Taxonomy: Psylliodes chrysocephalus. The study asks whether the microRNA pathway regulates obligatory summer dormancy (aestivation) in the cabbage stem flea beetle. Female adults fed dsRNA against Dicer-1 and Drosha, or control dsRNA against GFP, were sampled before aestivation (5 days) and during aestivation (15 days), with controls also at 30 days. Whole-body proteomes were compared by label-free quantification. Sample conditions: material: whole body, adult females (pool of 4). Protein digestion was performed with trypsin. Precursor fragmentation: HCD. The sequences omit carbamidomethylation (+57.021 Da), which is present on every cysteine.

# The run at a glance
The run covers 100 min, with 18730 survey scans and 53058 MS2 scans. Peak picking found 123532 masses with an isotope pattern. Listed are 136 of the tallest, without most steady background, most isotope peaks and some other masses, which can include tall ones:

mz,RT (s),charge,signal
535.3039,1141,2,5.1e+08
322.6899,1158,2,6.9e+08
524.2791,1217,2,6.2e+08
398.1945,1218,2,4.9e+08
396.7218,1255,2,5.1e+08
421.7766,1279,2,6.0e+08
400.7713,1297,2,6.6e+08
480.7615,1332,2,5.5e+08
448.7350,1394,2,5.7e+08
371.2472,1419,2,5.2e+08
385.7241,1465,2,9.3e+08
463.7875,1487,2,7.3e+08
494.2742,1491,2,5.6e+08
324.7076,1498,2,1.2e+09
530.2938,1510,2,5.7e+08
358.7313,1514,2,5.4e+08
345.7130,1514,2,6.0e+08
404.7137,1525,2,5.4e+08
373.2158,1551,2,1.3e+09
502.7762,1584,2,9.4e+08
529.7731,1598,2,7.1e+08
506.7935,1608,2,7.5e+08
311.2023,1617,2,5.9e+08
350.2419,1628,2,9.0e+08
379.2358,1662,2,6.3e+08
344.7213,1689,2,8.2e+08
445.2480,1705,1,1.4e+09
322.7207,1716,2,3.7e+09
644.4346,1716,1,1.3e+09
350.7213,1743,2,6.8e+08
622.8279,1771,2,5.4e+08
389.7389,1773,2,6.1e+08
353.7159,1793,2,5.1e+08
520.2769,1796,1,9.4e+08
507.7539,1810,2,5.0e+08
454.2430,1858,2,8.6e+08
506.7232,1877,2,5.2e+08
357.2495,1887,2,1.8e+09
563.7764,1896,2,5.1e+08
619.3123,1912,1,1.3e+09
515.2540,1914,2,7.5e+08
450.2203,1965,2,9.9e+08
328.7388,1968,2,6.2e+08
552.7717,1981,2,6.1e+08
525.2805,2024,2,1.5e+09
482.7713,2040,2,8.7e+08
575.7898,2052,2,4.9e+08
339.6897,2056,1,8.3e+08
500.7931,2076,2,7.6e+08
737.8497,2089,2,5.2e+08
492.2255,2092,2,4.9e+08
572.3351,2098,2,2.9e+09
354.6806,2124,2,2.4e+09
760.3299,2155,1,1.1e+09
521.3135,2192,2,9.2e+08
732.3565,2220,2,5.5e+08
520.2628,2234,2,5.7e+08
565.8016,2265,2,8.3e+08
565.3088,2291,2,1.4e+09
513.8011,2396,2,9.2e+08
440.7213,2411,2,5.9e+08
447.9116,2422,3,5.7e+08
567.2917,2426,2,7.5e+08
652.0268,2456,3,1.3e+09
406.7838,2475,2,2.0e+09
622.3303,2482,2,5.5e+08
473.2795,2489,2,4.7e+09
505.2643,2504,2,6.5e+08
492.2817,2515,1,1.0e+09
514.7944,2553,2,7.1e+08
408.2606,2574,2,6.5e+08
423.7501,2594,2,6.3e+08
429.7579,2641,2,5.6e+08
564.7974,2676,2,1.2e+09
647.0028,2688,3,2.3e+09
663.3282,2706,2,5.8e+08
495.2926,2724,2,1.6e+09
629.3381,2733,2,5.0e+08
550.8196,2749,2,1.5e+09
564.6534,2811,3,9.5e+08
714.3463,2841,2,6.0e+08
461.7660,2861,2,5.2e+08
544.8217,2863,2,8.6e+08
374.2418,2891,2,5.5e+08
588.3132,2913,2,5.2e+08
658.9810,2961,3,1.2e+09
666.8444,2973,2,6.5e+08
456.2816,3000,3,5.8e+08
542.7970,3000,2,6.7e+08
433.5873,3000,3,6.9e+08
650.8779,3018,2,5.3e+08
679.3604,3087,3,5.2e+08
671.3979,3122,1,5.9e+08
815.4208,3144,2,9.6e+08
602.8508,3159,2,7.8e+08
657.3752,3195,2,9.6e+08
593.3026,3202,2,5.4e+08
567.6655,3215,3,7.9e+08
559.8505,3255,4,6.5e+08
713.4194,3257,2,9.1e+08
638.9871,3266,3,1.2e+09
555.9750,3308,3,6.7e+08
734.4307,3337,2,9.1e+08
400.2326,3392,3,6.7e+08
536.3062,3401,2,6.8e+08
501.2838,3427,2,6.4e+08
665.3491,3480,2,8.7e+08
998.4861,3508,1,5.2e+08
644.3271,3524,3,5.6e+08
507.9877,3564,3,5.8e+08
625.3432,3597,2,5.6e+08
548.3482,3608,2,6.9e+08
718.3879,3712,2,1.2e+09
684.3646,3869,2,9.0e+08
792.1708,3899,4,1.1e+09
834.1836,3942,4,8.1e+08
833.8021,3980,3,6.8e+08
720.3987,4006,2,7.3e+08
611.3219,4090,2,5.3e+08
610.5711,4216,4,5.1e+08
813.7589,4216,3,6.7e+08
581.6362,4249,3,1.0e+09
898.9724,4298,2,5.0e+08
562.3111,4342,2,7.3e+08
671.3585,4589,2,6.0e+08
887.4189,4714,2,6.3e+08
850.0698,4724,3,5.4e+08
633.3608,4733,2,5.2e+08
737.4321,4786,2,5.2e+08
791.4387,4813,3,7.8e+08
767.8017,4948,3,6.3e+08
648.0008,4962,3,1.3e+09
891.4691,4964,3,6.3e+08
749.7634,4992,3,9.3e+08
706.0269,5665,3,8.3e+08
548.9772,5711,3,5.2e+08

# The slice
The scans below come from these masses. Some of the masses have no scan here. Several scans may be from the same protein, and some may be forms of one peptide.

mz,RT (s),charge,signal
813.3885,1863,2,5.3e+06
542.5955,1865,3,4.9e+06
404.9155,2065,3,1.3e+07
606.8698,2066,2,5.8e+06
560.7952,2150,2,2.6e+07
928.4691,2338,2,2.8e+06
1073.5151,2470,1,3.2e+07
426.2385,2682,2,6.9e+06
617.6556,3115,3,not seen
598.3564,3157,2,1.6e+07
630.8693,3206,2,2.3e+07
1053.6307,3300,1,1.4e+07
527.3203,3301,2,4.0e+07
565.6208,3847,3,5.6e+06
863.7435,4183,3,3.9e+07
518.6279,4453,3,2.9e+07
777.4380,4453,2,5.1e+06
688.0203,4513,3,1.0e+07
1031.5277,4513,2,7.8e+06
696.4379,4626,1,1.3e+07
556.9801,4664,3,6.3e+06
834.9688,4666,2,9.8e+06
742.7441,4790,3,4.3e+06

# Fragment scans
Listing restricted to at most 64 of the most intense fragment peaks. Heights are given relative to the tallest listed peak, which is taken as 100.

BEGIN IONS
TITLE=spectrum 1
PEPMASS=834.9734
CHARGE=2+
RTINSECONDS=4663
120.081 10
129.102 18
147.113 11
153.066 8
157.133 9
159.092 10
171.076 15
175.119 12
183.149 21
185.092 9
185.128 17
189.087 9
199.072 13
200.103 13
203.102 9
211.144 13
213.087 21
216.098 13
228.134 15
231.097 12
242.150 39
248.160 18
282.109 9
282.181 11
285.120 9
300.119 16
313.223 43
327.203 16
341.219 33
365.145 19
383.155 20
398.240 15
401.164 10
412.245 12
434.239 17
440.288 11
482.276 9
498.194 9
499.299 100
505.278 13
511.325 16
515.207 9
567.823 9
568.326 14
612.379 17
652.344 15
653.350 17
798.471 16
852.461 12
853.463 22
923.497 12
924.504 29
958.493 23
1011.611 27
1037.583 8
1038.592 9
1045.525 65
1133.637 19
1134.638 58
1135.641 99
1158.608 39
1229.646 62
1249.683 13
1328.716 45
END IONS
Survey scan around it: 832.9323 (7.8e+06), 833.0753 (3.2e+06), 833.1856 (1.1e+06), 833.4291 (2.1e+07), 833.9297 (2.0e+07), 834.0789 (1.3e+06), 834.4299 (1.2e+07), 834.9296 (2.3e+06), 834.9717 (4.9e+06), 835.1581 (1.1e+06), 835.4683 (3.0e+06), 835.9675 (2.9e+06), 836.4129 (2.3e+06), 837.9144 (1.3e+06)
What each peak is:
175.119 y1
499.299 y4
612.379 y5
958.493 y7
1045.525 y8
1158.608 y9
1229.646 y10
1328.716 y11
185.128 b2
242.150 b3
341.219 b4
440.288 b5
511.325 b6
482.276 y4-NH3
853.463 b9-H2O
1249.683 b12-H2O
157.133 a2
313.223 a4
183.149 internal-LP-CO
211.144 internal-LP
228.134 internal-LN
327.203 internal-AGVV
159.092 imm(W)
Proposed sequence: LAGVVALSCWLPLNR - fairly confident
Protein: palmitoyl-protein hydrolase (PSYICH_LOCUS15624, A0A9P0DER5)

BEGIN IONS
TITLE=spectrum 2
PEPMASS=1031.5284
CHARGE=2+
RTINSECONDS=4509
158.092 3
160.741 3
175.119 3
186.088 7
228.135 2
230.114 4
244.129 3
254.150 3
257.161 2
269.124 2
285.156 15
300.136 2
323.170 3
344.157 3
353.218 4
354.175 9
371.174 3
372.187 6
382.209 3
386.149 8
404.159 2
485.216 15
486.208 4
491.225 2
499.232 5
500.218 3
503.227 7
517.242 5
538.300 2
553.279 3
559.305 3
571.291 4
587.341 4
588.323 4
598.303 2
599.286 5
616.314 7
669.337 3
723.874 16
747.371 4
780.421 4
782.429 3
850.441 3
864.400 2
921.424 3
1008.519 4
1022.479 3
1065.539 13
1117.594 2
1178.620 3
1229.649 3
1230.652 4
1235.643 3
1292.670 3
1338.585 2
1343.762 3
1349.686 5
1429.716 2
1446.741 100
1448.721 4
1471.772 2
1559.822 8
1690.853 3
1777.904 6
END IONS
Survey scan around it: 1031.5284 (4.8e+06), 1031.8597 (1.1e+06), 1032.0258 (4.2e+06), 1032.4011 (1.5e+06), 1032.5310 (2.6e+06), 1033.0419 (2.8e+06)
What each peak is:
175.119 y1
538.300 y4
669.337 y5
782.429 y6
1008.519 y8
1065.539 y9
1178.620 y10
1235.643 y11
1292.670 y12
1349.686 y13
1446.741 y14
723.874 y14^2
1559.822 y15
780.421 y15^2
1690.853 y16
1777.904 y17
186.088 b2
285.156 b3
372.187 b4
503.227 b5
616.314 b6
1429.716 y14-NH3
354.175 b4-H2O
485.216 b5-H2O
486.208 b5-NH3
598.303 b6-H2O
599.286 b6-NH3
158.092 a2
257.161 a3
228.135 internal-GGI
269.124 internal-PGGG
382.209 internal-PGGGI
Proposed sequence: NAVSMLPGGGIGPELMTYVR - confident
Protein: Isopropylmalate dehydrogenase-like domain-containing protein (PSYICH_LOCUS4458, A0A9P0CR28)

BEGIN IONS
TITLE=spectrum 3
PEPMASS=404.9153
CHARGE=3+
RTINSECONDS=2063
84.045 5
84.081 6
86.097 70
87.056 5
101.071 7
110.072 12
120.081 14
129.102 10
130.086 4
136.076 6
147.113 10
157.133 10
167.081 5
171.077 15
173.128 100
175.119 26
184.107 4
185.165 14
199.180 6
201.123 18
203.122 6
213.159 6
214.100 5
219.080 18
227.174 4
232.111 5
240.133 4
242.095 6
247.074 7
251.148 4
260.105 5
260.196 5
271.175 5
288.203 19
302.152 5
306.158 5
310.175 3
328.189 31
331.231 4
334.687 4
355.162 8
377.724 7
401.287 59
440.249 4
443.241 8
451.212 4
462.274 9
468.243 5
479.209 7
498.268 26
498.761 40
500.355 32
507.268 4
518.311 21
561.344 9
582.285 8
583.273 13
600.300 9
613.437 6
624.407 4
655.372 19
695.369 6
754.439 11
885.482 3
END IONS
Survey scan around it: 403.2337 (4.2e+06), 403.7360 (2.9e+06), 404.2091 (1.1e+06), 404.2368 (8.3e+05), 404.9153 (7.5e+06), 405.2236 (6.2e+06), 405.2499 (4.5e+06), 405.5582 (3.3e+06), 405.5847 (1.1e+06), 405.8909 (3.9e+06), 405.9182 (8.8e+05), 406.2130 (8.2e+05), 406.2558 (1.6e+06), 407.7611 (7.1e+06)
What each peak is:
175.119 y1
288.203 y2
401.287 y3
500.355 y4
613.437 y5
600.300 b5
271.175 y2-NH3
240.133 b2-NH3
120.081 b2-H2O^2
355.162 b3-NH3
468.243 b4-NH3
582.285 b5-H2O
583.273 b5-NH3
695.369 b6-H2O
101.071 a1
328.189 internal-DIV
84.045 imm(Q-NH3)
84.081 imm(K-NH3)
86.097 imm(L/I)
Proposed sequence: QKDIDIVIIR - confident
Protein: Isopropylmalate dehydrogenase-like domain-containing protein (PSYICH_LOCUS4458, A0A9P0CR28)

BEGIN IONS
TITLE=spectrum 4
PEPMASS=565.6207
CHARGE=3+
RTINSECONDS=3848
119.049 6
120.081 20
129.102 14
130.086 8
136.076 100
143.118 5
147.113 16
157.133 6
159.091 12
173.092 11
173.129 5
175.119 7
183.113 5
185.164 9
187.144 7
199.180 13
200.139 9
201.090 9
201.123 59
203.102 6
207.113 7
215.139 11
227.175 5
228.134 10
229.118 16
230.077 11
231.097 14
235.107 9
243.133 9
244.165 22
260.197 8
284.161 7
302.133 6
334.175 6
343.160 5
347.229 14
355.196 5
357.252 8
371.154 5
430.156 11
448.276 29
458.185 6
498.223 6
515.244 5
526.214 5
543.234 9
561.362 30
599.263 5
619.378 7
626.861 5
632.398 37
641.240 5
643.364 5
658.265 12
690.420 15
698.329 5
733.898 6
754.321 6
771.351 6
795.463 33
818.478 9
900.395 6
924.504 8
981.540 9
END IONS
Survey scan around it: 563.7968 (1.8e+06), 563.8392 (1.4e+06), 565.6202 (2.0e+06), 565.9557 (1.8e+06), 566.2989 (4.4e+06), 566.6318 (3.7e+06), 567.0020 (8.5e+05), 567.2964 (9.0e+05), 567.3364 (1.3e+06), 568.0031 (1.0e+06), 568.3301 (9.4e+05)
What each peak is:
147.113 y1
260.197 y2
347.229 y3
448.276 y4
561.362 y5
632.398 y6
795.463 y7
924.504 y8
201.090 b2
430.156 b4
658.265 b6
771.351 b7
900.395 b8
129.102 y1-H2O
130.086 y1-NH3
526.214 b5-NH3
641.240 b6-NH3
754.321 b7-NH3
173.092 a2
173.129 internal-SI-CO
183.113 internal-SI-H2O
187.144 internal-IT-CO
200.139 internal-NI-CO
201.123 internal-SI
207.113 internal-YA-CO
215.139 internal-IT
228.134 internal-NI
229.118 internal-ID
230.077 internal-DN
235.107 internal-YA
243.133 internal-LE
343.160 internal-DNI
458.185 internal-DNID
136.076 imm(Y)
Proposed sequence: AEDNIDLEYAITSIK - confident
Protein: Isopropylmalate dehydrogenase-like domain-containing protein (PSYICH_LOCUS4458, A0A9P0CR28)

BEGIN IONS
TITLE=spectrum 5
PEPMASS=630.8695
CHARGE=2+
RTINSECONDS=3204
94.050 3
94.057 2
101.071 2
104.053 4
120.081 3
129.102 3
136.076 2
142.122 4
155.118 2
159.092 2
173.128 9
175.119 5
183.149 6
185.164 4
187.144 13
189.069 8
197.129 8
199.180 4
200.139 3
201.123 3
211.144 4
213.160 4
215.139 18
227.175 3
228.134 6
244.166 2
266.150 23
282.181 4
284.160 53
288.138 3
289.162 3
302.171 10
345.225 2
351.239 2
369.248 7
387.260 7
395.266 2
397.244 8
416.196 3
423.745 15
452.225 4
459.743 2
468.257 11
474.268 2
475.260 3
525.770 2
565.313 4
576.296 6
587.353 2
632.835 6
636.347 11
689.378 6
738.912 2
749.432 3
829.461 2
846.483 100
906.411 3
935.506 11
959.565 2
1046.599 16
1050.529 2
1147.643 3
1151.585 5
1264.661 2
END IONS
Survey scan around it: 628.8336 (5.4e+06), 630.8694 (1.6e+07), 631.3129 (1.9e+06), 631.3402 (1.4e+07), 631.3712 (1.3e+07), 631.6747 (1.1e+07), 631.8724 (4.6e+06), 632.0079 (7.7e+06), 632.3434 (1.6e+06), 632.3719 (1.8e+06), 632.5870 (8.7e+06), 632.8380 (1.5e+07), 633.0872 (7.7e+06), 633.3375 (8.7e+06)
What each peak is:
175.119 y1
289.162 y3
452.225 y4
565.313 y5
636.347 y6
749.432 y7
846.483 y8
423.745 y8^2
959.565 y9
1046.599 y10
1147.643 y11
215.139 b2
302.171 b3
829.461 y8-NH3
197.129 b2-H2O
284.160 b3-H2O
397.244 b4-H2O
187.144 a2
173.128 internal-SI-CO
183.149 internal-IP-CO
201.123 internal-SI
211.144 internal-IP
282.181 internal-PIA
395.266 internal-IPIA
136.076 imm(Y)
Proposed sequence: ITSIPIALYGGR - confident
Protein: Isopropylmalate dehydrogenase-like domain-containing protein (PSYICH_LOCUS4458, A0A9P0CR28)

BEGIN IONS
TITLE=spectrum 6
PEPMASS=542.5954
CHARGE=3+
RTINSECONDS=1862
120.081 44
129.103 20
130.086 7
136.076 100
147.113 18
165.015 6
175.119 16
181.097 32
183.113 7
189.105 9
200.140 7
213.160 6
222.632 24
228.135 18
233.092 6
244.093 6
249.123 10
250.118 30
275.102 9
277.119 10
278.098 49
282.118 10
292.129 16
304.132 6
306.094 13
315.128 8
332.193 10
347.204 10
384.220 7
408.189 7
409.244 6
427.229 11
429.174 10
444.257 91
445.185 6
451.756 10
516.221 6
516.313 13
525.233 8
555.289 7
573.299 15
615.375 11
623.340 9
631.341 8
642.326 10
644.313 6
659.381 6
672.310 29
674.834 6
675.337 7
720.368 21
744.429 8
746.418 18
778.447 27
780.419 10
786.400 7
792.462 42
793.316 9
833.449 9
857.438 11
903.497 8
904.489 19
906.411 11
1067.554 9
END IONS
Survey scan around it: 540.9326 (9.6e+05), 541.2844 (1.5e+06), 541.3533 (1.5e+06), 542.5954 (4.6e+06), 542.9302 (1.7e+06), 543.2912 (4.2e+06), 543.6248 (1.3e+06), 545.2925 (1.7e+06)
What each peak is:
175.119 y1
347.204 y3
444.257 y4
222.632 y4^2
573.299 y5
720.368 y6
833.449 y7
904.489 y8
1067.554 y9
674.834 y12^2
906.411 b8
427.229 y4-NH3
555.289 y5-H2O
250.118 a2
249.123 internal-FE-CO
277.119 internal-FE
282.118 internal-GSH
445.185 internal-YGSH
120.081 imm(F)
136.076 imm(Y)
675.337 y12^2 13C
Proposed sequence: NYGSHYAIFEPATR - confident
Protein: Isopropylmalate dehydrogenase-like domain-containing protein (PSYICH_LOCUS4458, A0A9P0CR28)

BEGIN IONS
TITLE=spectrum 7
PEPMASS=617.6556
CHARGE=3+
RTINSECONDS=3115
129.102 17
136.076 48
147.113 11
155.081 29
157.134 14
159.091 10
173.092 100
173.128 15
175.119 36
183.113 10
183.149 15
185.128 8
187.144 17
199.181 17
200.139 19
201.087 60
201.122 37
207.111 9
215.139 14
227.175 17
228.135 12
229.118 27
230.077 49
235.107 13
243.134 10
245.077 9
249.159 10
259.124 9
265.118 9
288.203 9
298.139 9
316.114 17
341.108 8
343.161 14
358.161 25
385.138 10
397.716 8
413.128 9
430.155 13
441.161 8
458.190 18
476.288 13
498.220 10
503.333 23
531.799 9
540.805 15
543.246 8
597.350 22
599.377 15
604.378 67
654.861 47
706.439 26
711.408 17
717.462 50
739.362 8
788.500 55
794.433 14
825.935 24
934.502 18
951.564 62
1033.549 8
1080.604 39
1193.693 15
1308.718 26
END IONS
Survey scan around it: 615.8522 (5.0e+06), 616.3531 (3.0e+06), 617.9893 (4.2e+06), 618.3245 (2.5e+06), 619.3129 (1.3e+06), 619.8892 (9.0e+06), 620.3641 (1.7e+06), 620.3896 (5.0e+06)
Against scan 4, the neutral mass is about 156.10 Da heavier. Shared peaks include scan 4's b2 and b4. Shifted by that mass: scan 4's y3 to 503.333 (y4 here), y4 to 604.378 (y5 here), y5 to 717.462 (y6 here), y6 to 788.500 (y7 here), y7 to 951.564 (y8 here).
What each peak is:
175.119 y1
503.333 y4
604.378 y5
717.462 y6
788.500 y7
951.564 y8
476.288 y8^2
1080.604 y9
540.805 y9^2
1193.693 y10
597.350 y10^2
1308.718 y11
654.861 y11^2
711.408 y12^2
825.935 y14^2
201.087 b2
316.114 b3
430.155 b4
543.246 b5
200.139 y3-NH3^2
531.799 y9-H2O^2
413.128 b4-NH3
173.092 a2
157.134 internal-AI-CO
173.128 internal-SI-CO
183.113 internal-SI-H2O
185.128 internal-AI
187.144 internal-IT-CO
201.122 internal-SI
207.111 internal-YA-CO
215.139 internal-IT
228.135 internal-NI
229.118 internal-ID
230.077 internal-DN
235.107 internal-YA
243.134 internal-LE
245.077 internal-ED
343.161 internal-DNI
358.161 internal-DLE
458.190 internal-DNID
136.076 imm(Y)
Proposed sequence: AEDNIDLEYAITSIKR - confident
Protein: Isopropylmalate dehydrogenase-like domain-containing protein (PSYICH_LOCUS4458, A0A9P0CR28)

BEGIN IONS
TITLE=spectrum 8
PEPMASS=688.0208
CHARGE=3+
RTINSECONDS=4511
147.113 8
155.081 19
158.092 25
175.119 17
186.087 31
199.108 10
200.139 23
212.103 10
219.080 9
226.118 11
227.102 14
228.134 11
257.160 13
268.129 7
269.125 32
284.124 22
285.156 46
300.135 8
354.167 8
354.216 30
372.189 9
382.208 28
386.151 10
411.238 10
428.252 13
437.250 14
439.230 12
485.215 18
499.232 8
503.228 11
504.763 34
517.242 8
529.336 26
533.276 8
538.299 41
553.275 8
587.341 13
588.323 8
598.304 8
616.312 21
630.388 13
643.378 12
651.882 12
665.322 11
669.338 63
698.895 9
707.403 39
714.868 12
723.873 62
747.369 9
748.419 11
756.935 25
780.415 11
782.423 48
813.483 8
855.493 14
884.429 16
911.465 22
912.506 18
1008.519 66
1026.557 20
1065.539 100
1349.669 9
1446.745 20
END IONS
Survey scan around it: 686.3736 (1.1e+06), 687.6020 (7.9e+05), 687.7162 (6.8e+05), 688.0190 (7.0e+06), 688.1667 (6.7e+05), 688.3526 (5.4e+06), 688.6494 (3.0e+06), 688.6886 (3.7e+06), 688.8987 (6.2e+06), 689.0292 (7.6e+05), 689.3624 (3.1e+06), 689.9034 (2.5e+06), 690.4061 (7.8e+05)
The same neutral mass as scan 2, in a different charge state and at about the same time. Shared peaks include that scan's y4, y5, y6, y8, y9, y14, y14^2 and y15^2.
What each peak is:
175.119 y1
437.250 y3
538.299 y4
669.338 y5
782.423 y6
911.465 y7
1008.519 y8
504.763 y8^2
1065.539 y9
533.276 y9^2
1446.745 y14
723.873 y14^2
780.415 y15^2
186.087 b2
285.156 b3
372.189 b4
503.228 b5
616.312 b6
884.429 b10
714.868 y14-H2O^2
268.129 b3-NH3
485.215 b5-H2O
598.304 b6-H2O
158.092 a2
257.160 a3
155.081 internal-PG
199.108 internal-PE-CO
212.103 internal-PGG
219.080 internal-SM
227.102 internal-PE
228.134 internal-GGI
269.125 internal-PGGG
284.124 internal-GPE
382.208 internal-PGGGI
439.230 internal-PGGGIG
Proposed sequence: NAVSMLPGGGIGPELMTYVR - confident
Protein: Isopropylmalate dehydrogenase-like domain-containing protein (PSYICH_LOCUS4458, A0A9P0CR28)

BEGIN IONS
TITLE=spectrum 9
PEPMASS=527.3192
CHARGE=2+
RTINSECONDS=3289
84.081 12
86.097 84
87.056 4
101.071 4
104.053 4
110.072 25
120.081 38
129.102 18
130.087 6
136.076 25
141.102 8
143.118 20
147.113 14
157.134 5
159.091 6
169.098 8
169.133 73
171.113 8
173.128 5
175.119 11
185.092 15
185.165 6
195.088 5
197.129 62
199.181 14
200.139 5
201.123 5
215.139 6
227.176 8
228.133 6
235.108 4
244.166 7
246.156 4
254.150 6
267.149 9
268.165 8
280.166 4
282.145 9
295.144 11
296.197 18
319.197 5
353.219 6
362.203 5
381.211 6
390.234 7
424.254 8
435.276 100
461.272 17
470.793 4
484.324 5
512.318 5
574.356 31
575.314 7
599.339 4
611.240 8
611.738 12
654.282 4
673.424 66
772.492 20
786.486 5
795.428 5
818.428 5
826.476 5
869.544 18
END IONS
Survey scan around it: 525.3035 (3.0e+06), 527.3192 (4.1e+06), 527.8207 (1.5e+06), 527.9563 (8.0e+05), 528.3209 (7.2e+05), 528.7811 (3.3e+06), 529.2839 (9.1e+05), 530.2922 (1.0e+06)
What each peak is:
147.113 y1
319.197 y3
390.234 y4
461.272 y5
574.356 y6
673.424 y7
772.492 y8
869.544 y9
435.276 y9^2
470.793 y10^2
185.092 b2
282.145 b3
381.211 b4
129.102 y1-H2O
130.087 y1-NH3
200.139 y2-H2O
201.123 y2-NH3
254.150 a3
353.219 a4
141.102 internal-AP-CO
169.098 internal-AP
169.133 internal-PV-CO
197.129 internal-PV
268.165 internal-APV
296.197 internal-PVV
84.081 imm(K-NH3)
86.097 imm(L/I)
Proposed sequence: [Acetyl]-AAPVVIAATAK - confident
Protein: palmitoyl-protein hydrolase (PSYICH_LOCUS15624, A0A9P0DER5)

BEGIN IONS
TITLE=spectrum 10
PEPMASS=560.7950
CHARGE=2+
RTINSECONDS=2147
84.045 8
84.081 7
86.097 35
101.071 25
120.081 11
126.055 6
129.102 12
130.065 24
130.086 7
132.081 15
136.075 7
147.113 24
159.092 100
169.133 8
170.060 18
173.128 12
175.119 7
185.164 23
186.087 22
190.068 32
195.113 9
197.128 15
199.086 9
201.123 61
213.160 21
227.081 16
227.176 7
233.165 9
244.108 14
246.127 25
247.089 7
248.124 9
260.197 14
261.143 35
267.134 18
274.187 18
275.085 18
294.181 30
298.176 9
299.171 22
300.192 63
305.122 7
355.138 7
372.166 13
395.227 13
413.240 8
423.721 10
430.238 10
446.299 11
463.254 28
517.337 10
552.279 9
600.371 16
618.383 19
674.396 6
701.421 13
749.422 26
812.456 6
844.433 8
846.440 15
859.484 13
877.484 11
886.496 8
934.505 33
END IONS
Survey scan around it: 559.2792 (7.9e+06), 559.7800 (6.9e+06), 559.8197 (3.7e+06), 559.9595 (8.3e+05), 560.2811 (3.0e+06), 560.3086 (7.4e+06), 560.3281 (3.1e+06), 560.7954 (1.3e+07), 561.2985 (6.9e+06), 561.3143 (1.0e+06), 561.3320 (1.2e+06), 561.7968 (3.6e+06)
What each peak is:
147.113 y1
260.197 y2
446.299 y4
517.337 y5
618.383 y6
749.422 y7
877.484 y8
934.505 y9
244.108 b2
372.166 b3
129.102 y1-H2O
130.086 y1-NH3
600.371 y6-H2O
859.484 y8-H2O
430.238 y8-H2O^2
355.138 b3-NH3
552.279 precursor-NH3^2
300.192 internal-SVL
84.045 imm(Q-NH3)
84.081 imm(K-NH3)
86.097 imm(L/I)
101.071 imm(Q)
159.092 imm(W)
Proposed sequence: WGQMTASVLK - confident
Protein: palmitoyl-protein hydrolase (PSYICH_LOCUS15624, A0A9P0DER5)

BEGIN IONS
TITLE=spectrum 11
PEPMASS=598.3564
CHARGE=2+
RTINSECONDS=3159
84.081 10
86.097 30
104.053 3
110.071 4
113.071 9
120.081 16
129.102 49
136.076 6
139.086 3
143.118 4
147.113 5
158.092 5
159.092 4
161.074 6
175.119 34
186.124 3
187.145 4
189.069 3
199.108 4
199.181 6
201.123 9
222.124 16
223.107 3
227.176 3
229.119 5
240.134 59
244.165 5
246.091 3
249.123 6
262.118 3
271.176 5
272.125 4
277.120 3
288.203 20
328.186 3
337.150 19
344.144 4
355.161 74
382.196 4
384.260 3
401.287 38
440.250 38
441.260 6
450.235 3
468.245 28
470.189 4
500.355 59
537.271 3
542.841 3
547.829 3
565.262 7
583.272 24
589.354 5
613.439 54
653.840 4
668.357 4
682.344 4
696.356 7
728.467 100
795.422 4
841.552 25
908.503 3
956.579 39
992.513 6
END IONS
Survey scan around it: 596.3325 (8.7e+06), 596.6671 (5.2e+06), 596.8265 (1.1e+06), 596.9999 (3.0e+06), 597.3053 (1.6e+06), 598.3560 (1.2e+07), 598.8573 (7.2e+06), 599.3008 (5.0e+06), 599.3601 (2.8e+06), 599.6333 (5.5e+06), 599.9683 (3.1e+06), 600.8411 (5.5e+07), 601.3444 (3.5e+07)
Relative to scan 3, this peptide measures about 17.03 Da lighter. The peaks in common include scan 3's y1, y2, y3, y4 and y5. Shifted by that mass: scan 3's b5 to 583.272.
What each peak is:
175.119 y1
288.203 y2
401.287 y3
500.355 y4
613.439 y5
728.467 y6
841.552 y7
956.579 y8
542.841 y9^2
240.134 b2
355.161 b3
468.245 b4
583.272 b5
696.356 b6
795.422 b7
908.503 b8
158.092 y1-NH3
271.176 y2-NH3
384.260 y3-NH3
222.124 b2-H2O
223.107 b2-NH3
337.150 b3-H2O
450.235 b4-H2O
565.262 b5-H2O
440.250 a4
668.357 a6
589.354 precursor-H2O^2
199.181 internal-II-CO
201.123 internal-DI-CO
227.176 internal-II
229.119 internal-DI
328.186 internal-DIV
344.144 internal-DID
84.081 imm(K-NH3)
86.097 imm(L/I)
Proposed sequence: [Gln->pyro-Glu]-QKDIDIVIIR - confident
Protein: Isopropylmalate dehydrogenase-like domain-containing protein (PSYICH_LOCUS4458, A0A9P0CR28)

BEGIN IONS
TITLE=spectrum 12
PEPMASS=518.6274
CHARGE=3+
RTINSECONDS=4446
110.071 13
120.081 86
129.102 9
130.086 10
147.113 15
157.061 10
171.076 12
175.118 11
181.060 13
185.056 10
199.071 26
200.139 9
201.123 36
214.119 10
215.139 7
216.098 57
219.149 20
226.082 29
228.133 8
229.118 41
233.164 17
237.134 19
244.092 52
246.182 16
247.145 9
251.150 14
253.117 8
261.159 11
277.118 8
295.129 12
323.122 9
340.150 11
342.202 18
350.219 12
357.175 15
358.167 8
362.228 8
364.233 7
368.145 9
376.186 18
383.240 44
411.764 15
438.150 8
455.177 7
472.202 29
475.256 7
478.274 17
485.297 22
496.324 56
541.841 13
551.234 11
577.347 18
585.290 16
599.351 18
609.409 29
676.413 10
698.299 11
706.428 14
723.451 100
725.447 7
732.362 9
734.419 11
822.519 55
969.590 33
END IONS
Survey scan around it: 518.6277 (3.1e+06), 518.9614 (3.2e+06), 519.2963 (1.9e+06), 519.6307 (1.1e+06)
What each peak is:
147.113 y1
246.182 y2
383.240 y3
496.324 y4
609.409 y5
723.451 y6
362.228 y6^2
822.519 y7
411.764 y7^2
969.590 y8
485.297 y8^2
541.841 y9^2
599.351 y10^2
244.092 b2
357.175 b3
472.202 b4
585.290 b5
732.362 b6
129.102 y1-H2O
130.086 y1-NH3
706.428 y6-NH3
226.082 b2-H2O
340.150 b3-NH3
455.177 b4-NH3
216.098 a2
200.139 internal-NI-CO
201.123 internal-LD-CO
214.119 internal-VN
219.149 internal-FV-CO
228.133 internal-NI
229.118 internal-LD
233.164 internal-LF-CO
237.134 internal-HV
247.145 internal-FV
251.150 internal-LH
261.159 internal-LF
342.202 internal-LDL
350.219 internal-LHV
364.233 internal-ILH
376.186 internal-DLF
475.256 internal-DLFV
478.274 internal-NILH
110.071 imm(H)
120.081 imm(F)
Proposed sequence: NELDLFVNILHVK - confident
Protein: Isopropylmalate dehydrogenase-like domain-containing protein (PSYICH_LOCUS4458, A0A9P0CR28)

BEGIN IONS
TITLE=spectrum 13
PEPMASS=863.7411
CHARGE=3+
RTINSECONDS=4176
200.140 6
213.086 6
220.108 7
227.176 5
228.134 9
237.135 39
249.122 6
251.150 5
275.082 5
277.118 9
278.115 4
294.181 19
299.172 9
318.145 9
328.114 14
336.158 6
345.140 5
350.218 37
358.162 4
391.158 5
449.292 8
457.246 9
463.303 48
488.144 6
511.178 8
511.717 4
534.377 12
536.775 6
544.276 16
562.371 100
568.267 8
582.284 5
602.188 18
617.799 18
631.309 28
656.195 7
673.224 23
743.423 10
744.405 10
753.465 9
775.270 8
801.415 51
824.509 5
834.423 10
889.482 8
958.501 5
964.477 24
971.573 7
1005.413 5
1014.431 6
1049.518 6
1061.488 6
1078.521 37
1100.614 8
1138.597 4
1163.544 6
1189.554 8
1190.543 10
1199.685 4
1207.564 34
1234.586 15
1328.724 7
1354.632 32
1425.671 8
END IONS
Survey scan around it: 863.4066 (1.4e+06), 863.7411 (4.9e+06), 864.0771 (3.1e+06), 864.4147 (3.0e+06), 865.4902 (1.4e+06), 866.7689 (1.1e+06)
What each peak is: nothing assigned
Proposed sequence: unassigned

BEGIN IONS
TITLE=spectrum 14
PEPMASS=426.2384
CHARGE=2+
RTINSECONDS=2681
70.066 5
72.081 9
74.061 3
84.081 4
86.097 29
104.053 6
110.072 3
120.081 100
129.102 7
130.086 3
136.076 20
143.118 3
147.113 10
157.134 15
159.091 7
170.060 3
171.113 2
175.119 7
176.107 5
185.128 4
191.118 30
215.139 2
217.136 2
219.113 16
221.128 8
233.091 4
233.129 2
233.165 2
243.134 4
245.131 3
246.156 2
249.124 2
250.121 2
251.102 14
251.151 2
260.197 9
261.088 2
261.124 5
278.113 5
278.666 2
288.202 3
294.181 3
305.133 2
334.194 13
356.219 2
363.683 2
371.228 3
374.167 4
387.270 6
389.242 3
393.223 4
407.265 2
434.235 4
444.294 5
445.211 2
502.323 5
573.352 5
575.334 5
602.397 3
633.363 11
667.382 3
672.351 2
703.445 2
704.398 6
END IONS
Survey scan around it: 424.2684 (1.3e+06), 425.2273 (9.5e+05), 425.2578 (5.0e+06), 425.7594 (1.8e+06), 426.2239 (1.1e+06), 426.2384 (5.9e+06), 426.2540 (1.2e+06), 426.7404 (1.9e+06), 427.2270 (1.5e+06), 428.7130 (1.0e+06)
What each peak is:
147.113 y1
260.197 y2
389.242 y3
502.323 y4
633.363 y5
704.398 y6
219.113 b2
129.102 y1-H2O
130.086 y1-NH3
371.228 y3-H2O
191.118 a2
215.139 internal-LE-CO
217.136 internal-ML-CO
243.134 internal-LE
245.131 internal-ML
356.219 internal-LEL
445.211 internal-AMLE
84.081 imm(K-NH3)
86.097 imm(L/I)
104.053 imm(M)
120.081 imm(F)
Proposed sequence: FAMLELK - confident
Protein: Cytochrome P450 (PSYICH_LOCUS9428, A0A9P0D1P5)

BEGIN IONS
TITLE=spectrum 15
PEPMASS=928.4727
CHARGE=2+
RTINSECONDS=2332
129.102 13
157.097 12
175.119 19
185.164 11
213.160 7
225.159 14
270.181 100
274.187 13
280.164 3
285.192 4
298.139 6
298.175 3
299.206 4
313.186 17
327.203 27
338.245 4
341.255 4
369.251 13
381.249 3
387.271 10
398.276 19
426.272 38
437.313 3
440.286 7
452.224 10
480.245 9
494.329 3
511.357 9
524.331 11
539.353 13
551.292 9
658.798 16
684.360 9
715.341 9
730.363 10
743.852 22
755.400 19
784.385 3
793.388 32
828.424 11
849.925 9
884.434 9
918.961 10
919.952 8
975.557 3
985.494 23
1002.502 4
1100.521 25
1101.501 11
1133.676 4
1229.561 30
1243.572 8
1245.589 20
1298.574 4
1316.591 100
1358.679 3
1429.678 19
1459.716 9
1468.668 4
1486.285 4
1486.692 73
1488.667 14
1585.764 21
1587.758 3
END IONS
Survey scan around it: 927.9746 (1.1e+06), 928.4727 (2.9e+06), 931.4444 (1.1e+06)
What each peak is: nothing assigned
Proposed sequence: unidentified

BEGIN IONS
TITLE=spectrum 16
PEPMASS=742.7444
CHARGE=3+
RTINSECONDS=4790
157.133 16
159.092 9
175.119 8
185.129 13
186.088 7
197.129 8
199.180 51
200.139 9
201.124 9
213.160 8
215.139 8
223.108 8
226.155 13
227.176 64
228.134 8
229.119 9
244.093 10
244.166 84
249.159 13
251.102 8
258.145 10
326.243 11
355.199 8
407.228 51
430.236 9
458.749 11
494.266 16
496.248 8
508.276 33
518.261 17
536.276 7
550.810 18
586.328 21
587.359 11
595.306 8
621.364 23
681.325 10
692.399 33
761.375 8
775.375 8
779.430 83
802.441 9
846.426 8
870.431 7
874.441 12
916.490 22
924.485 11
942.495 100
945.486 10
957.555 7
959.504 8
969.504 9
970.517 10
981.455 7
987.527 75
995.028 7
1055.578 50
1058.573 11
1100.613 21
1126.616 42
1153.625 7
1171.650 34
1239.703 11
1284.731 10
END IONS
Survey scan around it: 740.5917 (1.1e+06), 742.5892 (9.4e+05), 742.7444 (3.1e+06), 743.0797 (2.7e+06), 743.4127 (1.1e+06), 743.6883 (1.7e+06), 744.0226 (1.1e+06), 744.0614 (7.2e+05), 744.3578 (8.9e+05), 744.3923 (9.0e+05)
What each peak is:
244.166 y2
407.228 y3
508.276 y4
621.364 y5
692.399 y6
779.430 y7
942.495 y8
1055.578 y9
1126.616 y10
1239.703 y11
227.176 b2
326.243 b3
587.359 b6
802.441 b8
916.490 b10
987.527 b11
1100.613 b12
1171.650 b13
1284.731 b14
226.155 y2-H2O
924.485 y8-H2O
199.180 a2
157.133 internal-AL-CO
185.129 internal-AL
186.088 internal-QG
197.129 internal-LT-H2O
213.160 internal-LV
215.139 internal-LT
223.108 internal-YS-CO
251.102 internal-YS
Proposed sequence: ILVGGFSQGGALALYSALTYPK - confident
Protein: palmitoyl-protein hydrolase (PSYICH_LOCUS15624, A0A9P0DER5)

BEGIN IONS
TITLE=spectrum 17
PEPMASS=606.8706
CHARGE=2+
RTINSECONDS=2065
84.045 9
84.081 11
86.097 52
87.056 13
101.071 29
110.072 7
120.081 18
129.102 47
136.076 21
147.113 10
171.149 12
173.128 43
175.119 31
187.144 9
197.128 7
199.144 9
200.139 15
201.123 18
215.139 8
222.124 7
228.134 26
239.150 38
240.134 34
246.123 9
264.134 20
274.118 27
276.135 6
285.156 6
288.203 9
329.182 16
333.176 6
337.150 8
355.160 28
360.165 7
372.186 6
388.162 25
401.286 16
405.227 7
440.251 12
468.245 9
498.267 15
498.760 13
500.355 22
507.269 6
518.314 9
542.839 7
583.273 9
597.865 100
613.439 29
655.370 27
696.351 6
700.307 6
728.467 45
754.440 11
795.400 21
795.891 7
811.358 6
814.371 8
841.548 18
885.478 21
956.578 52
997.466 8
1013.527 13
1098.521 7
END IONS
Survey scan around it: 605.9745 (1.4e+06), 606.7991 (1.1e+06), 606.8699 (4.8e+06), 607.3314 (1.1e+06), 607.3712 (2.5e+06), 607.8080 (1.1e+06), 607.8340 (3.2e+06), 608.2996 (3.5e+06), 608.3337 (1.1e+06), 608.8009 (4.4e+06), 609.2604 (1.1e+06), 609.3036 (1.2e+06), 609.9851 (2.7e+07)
Same neutral mass as scan 3, at another charge and at about the same time. The peaks in common include scan 3's y1, y2, y3, y4 and y5.
What each peak is:
175.119 y1
288.203 y2
401.286 y3
500.355 y4
613.439 y5
728.467 y6
841.548 y7
956.578 y8
542.839 y9^2
372.186 b3
239.150 b2-H2O
240.134 b2-NH3
355.160 b3-NH3
468.245 b4-NH3
583.273 b5-NH3
696.351 b6-NH3
101.071 a1
597.865 precursor-H2O^2
84.045 imm(Q-NH3)
84.081 imm(K-NH3)
86.097 imm(L/I)
Proposed sequence: QKDIDIVIIR - confident
Protein: Isopropylmalate dehydrogenase-like domain-containing protein (PSYICH_LOCUS4458, A0A9P0CR28)

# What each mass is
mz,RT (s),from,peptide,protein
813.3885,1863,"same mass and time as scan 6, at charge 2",NYGSHYAIFEPATR,Isopropylmalate dehydrogenase-like domain-containing protein (A0A9P0CR28)
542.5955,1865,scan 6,NYGSHYAIFEPATR,Isopropylmalate dehydrogenase-like domain-containing protein (A0A9P0CR28)
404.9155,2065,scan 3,QKDIDIVIIR,Isopropylmalate dehydrogenase-like domain-containing protein (A0A9P0CR28)
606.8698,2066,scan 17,QKDIDIVIIR,Isopropylmalate dehydrogenase-like domain-containing protein (A0A9P0CR28)
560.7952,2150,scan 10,WGQMTASVLK,palmitoyl-protein hydrolase (A0A9P0DER5)
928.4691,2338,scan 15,not assigned,-
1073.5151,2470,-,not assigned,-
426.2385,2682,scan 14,FAMLELK,Cytochrome P450 (A0A9P0D1P5)
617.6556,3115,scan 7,AEDNIDLEYAITSIKR,Isopropylmalate dehydrogenase-like domain-containing protein (A0A9P0CR28)
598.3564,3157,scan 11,[Gln->pyro-Glu]-QKDIDIVIIR,Isopropylmalate dehydrogenase-like domain-containing protein (A0A9P0CR28)
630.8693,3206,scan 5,ITSIPIALYGGR,Isopropylmalate dehydrogenase-like domain-containing protein (A0A9P0CR28)
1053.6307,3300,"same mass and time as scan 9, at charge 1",[Acetyl]-AAPVVIAATAK,palmitoyl-protein hydrolase (A0A9P0DER5)
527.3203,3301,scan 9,[Acetyl]-AAPVVIAATAK,palmitoyl-protein hydrolase (A0A9P0DER5)
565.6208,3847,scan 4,AEDNIDLEYAITSIK,Isopropylmalate dehydrogenase-like domain-containing protein (A0A9P0CR28)
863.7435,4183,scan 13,not assigned,-
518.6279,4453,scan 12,NELDLFVNILHVK,Isopropylmalate dehydrogenase-like domain-containing protein (A0A9P0CR28)
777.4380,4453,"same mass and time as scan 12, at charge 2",NELDLFVNILHVK,Isopropylmalate dehydrogenase-like domain-containing protein (A0A9P0CR28)
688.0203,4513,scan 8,NAVSMLPGGGIGPELMTYVR,Isopropylmalate dehydrogenase-like domain-containing protein (A0A9P0CR28)
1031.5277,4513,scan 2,NAVSMLPGGGIGPELMTYVR,Isopropylmalate dehydrogenase-like domain-containing protein (A0A9P0CR28)
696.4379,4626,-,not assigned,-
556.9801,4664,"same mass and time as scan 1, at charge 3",LAGVVALSCWLPLNR,palmitoyl-protein hydrolase (A0A9P0DER5)
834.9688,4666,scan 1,LAGVVALSCWLPLNR,palmitoyl-protein hydrolase (A0A9P0DER5)
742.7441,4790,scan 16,ILVGGFSQGGALALYSALTYPK,palmitoyl-protein hydrolase (A0A9P0DER5)

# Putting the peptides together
- Scans 1, 9, 10 and 16: 4 peptides of palmitoyl-protein hydrolase (PSYICH_LOCUS15624, A0A9P0DER5). These scans cover residues 2-12, 106-127, 129-143 and 173-182 of its 219 residues.
- Scans 2, 3, 4, 5, 6, 7, 8, 11, 12 and 17: 7 peptides of Isopropylmalate dehydrogenase-like domain-containing protein (PSYICH_LOCUS4458, A0A9P0CR28). These scans cover residues 39-70, 91-106, 133-145, 154-163 and 294-307 of its 386 residues.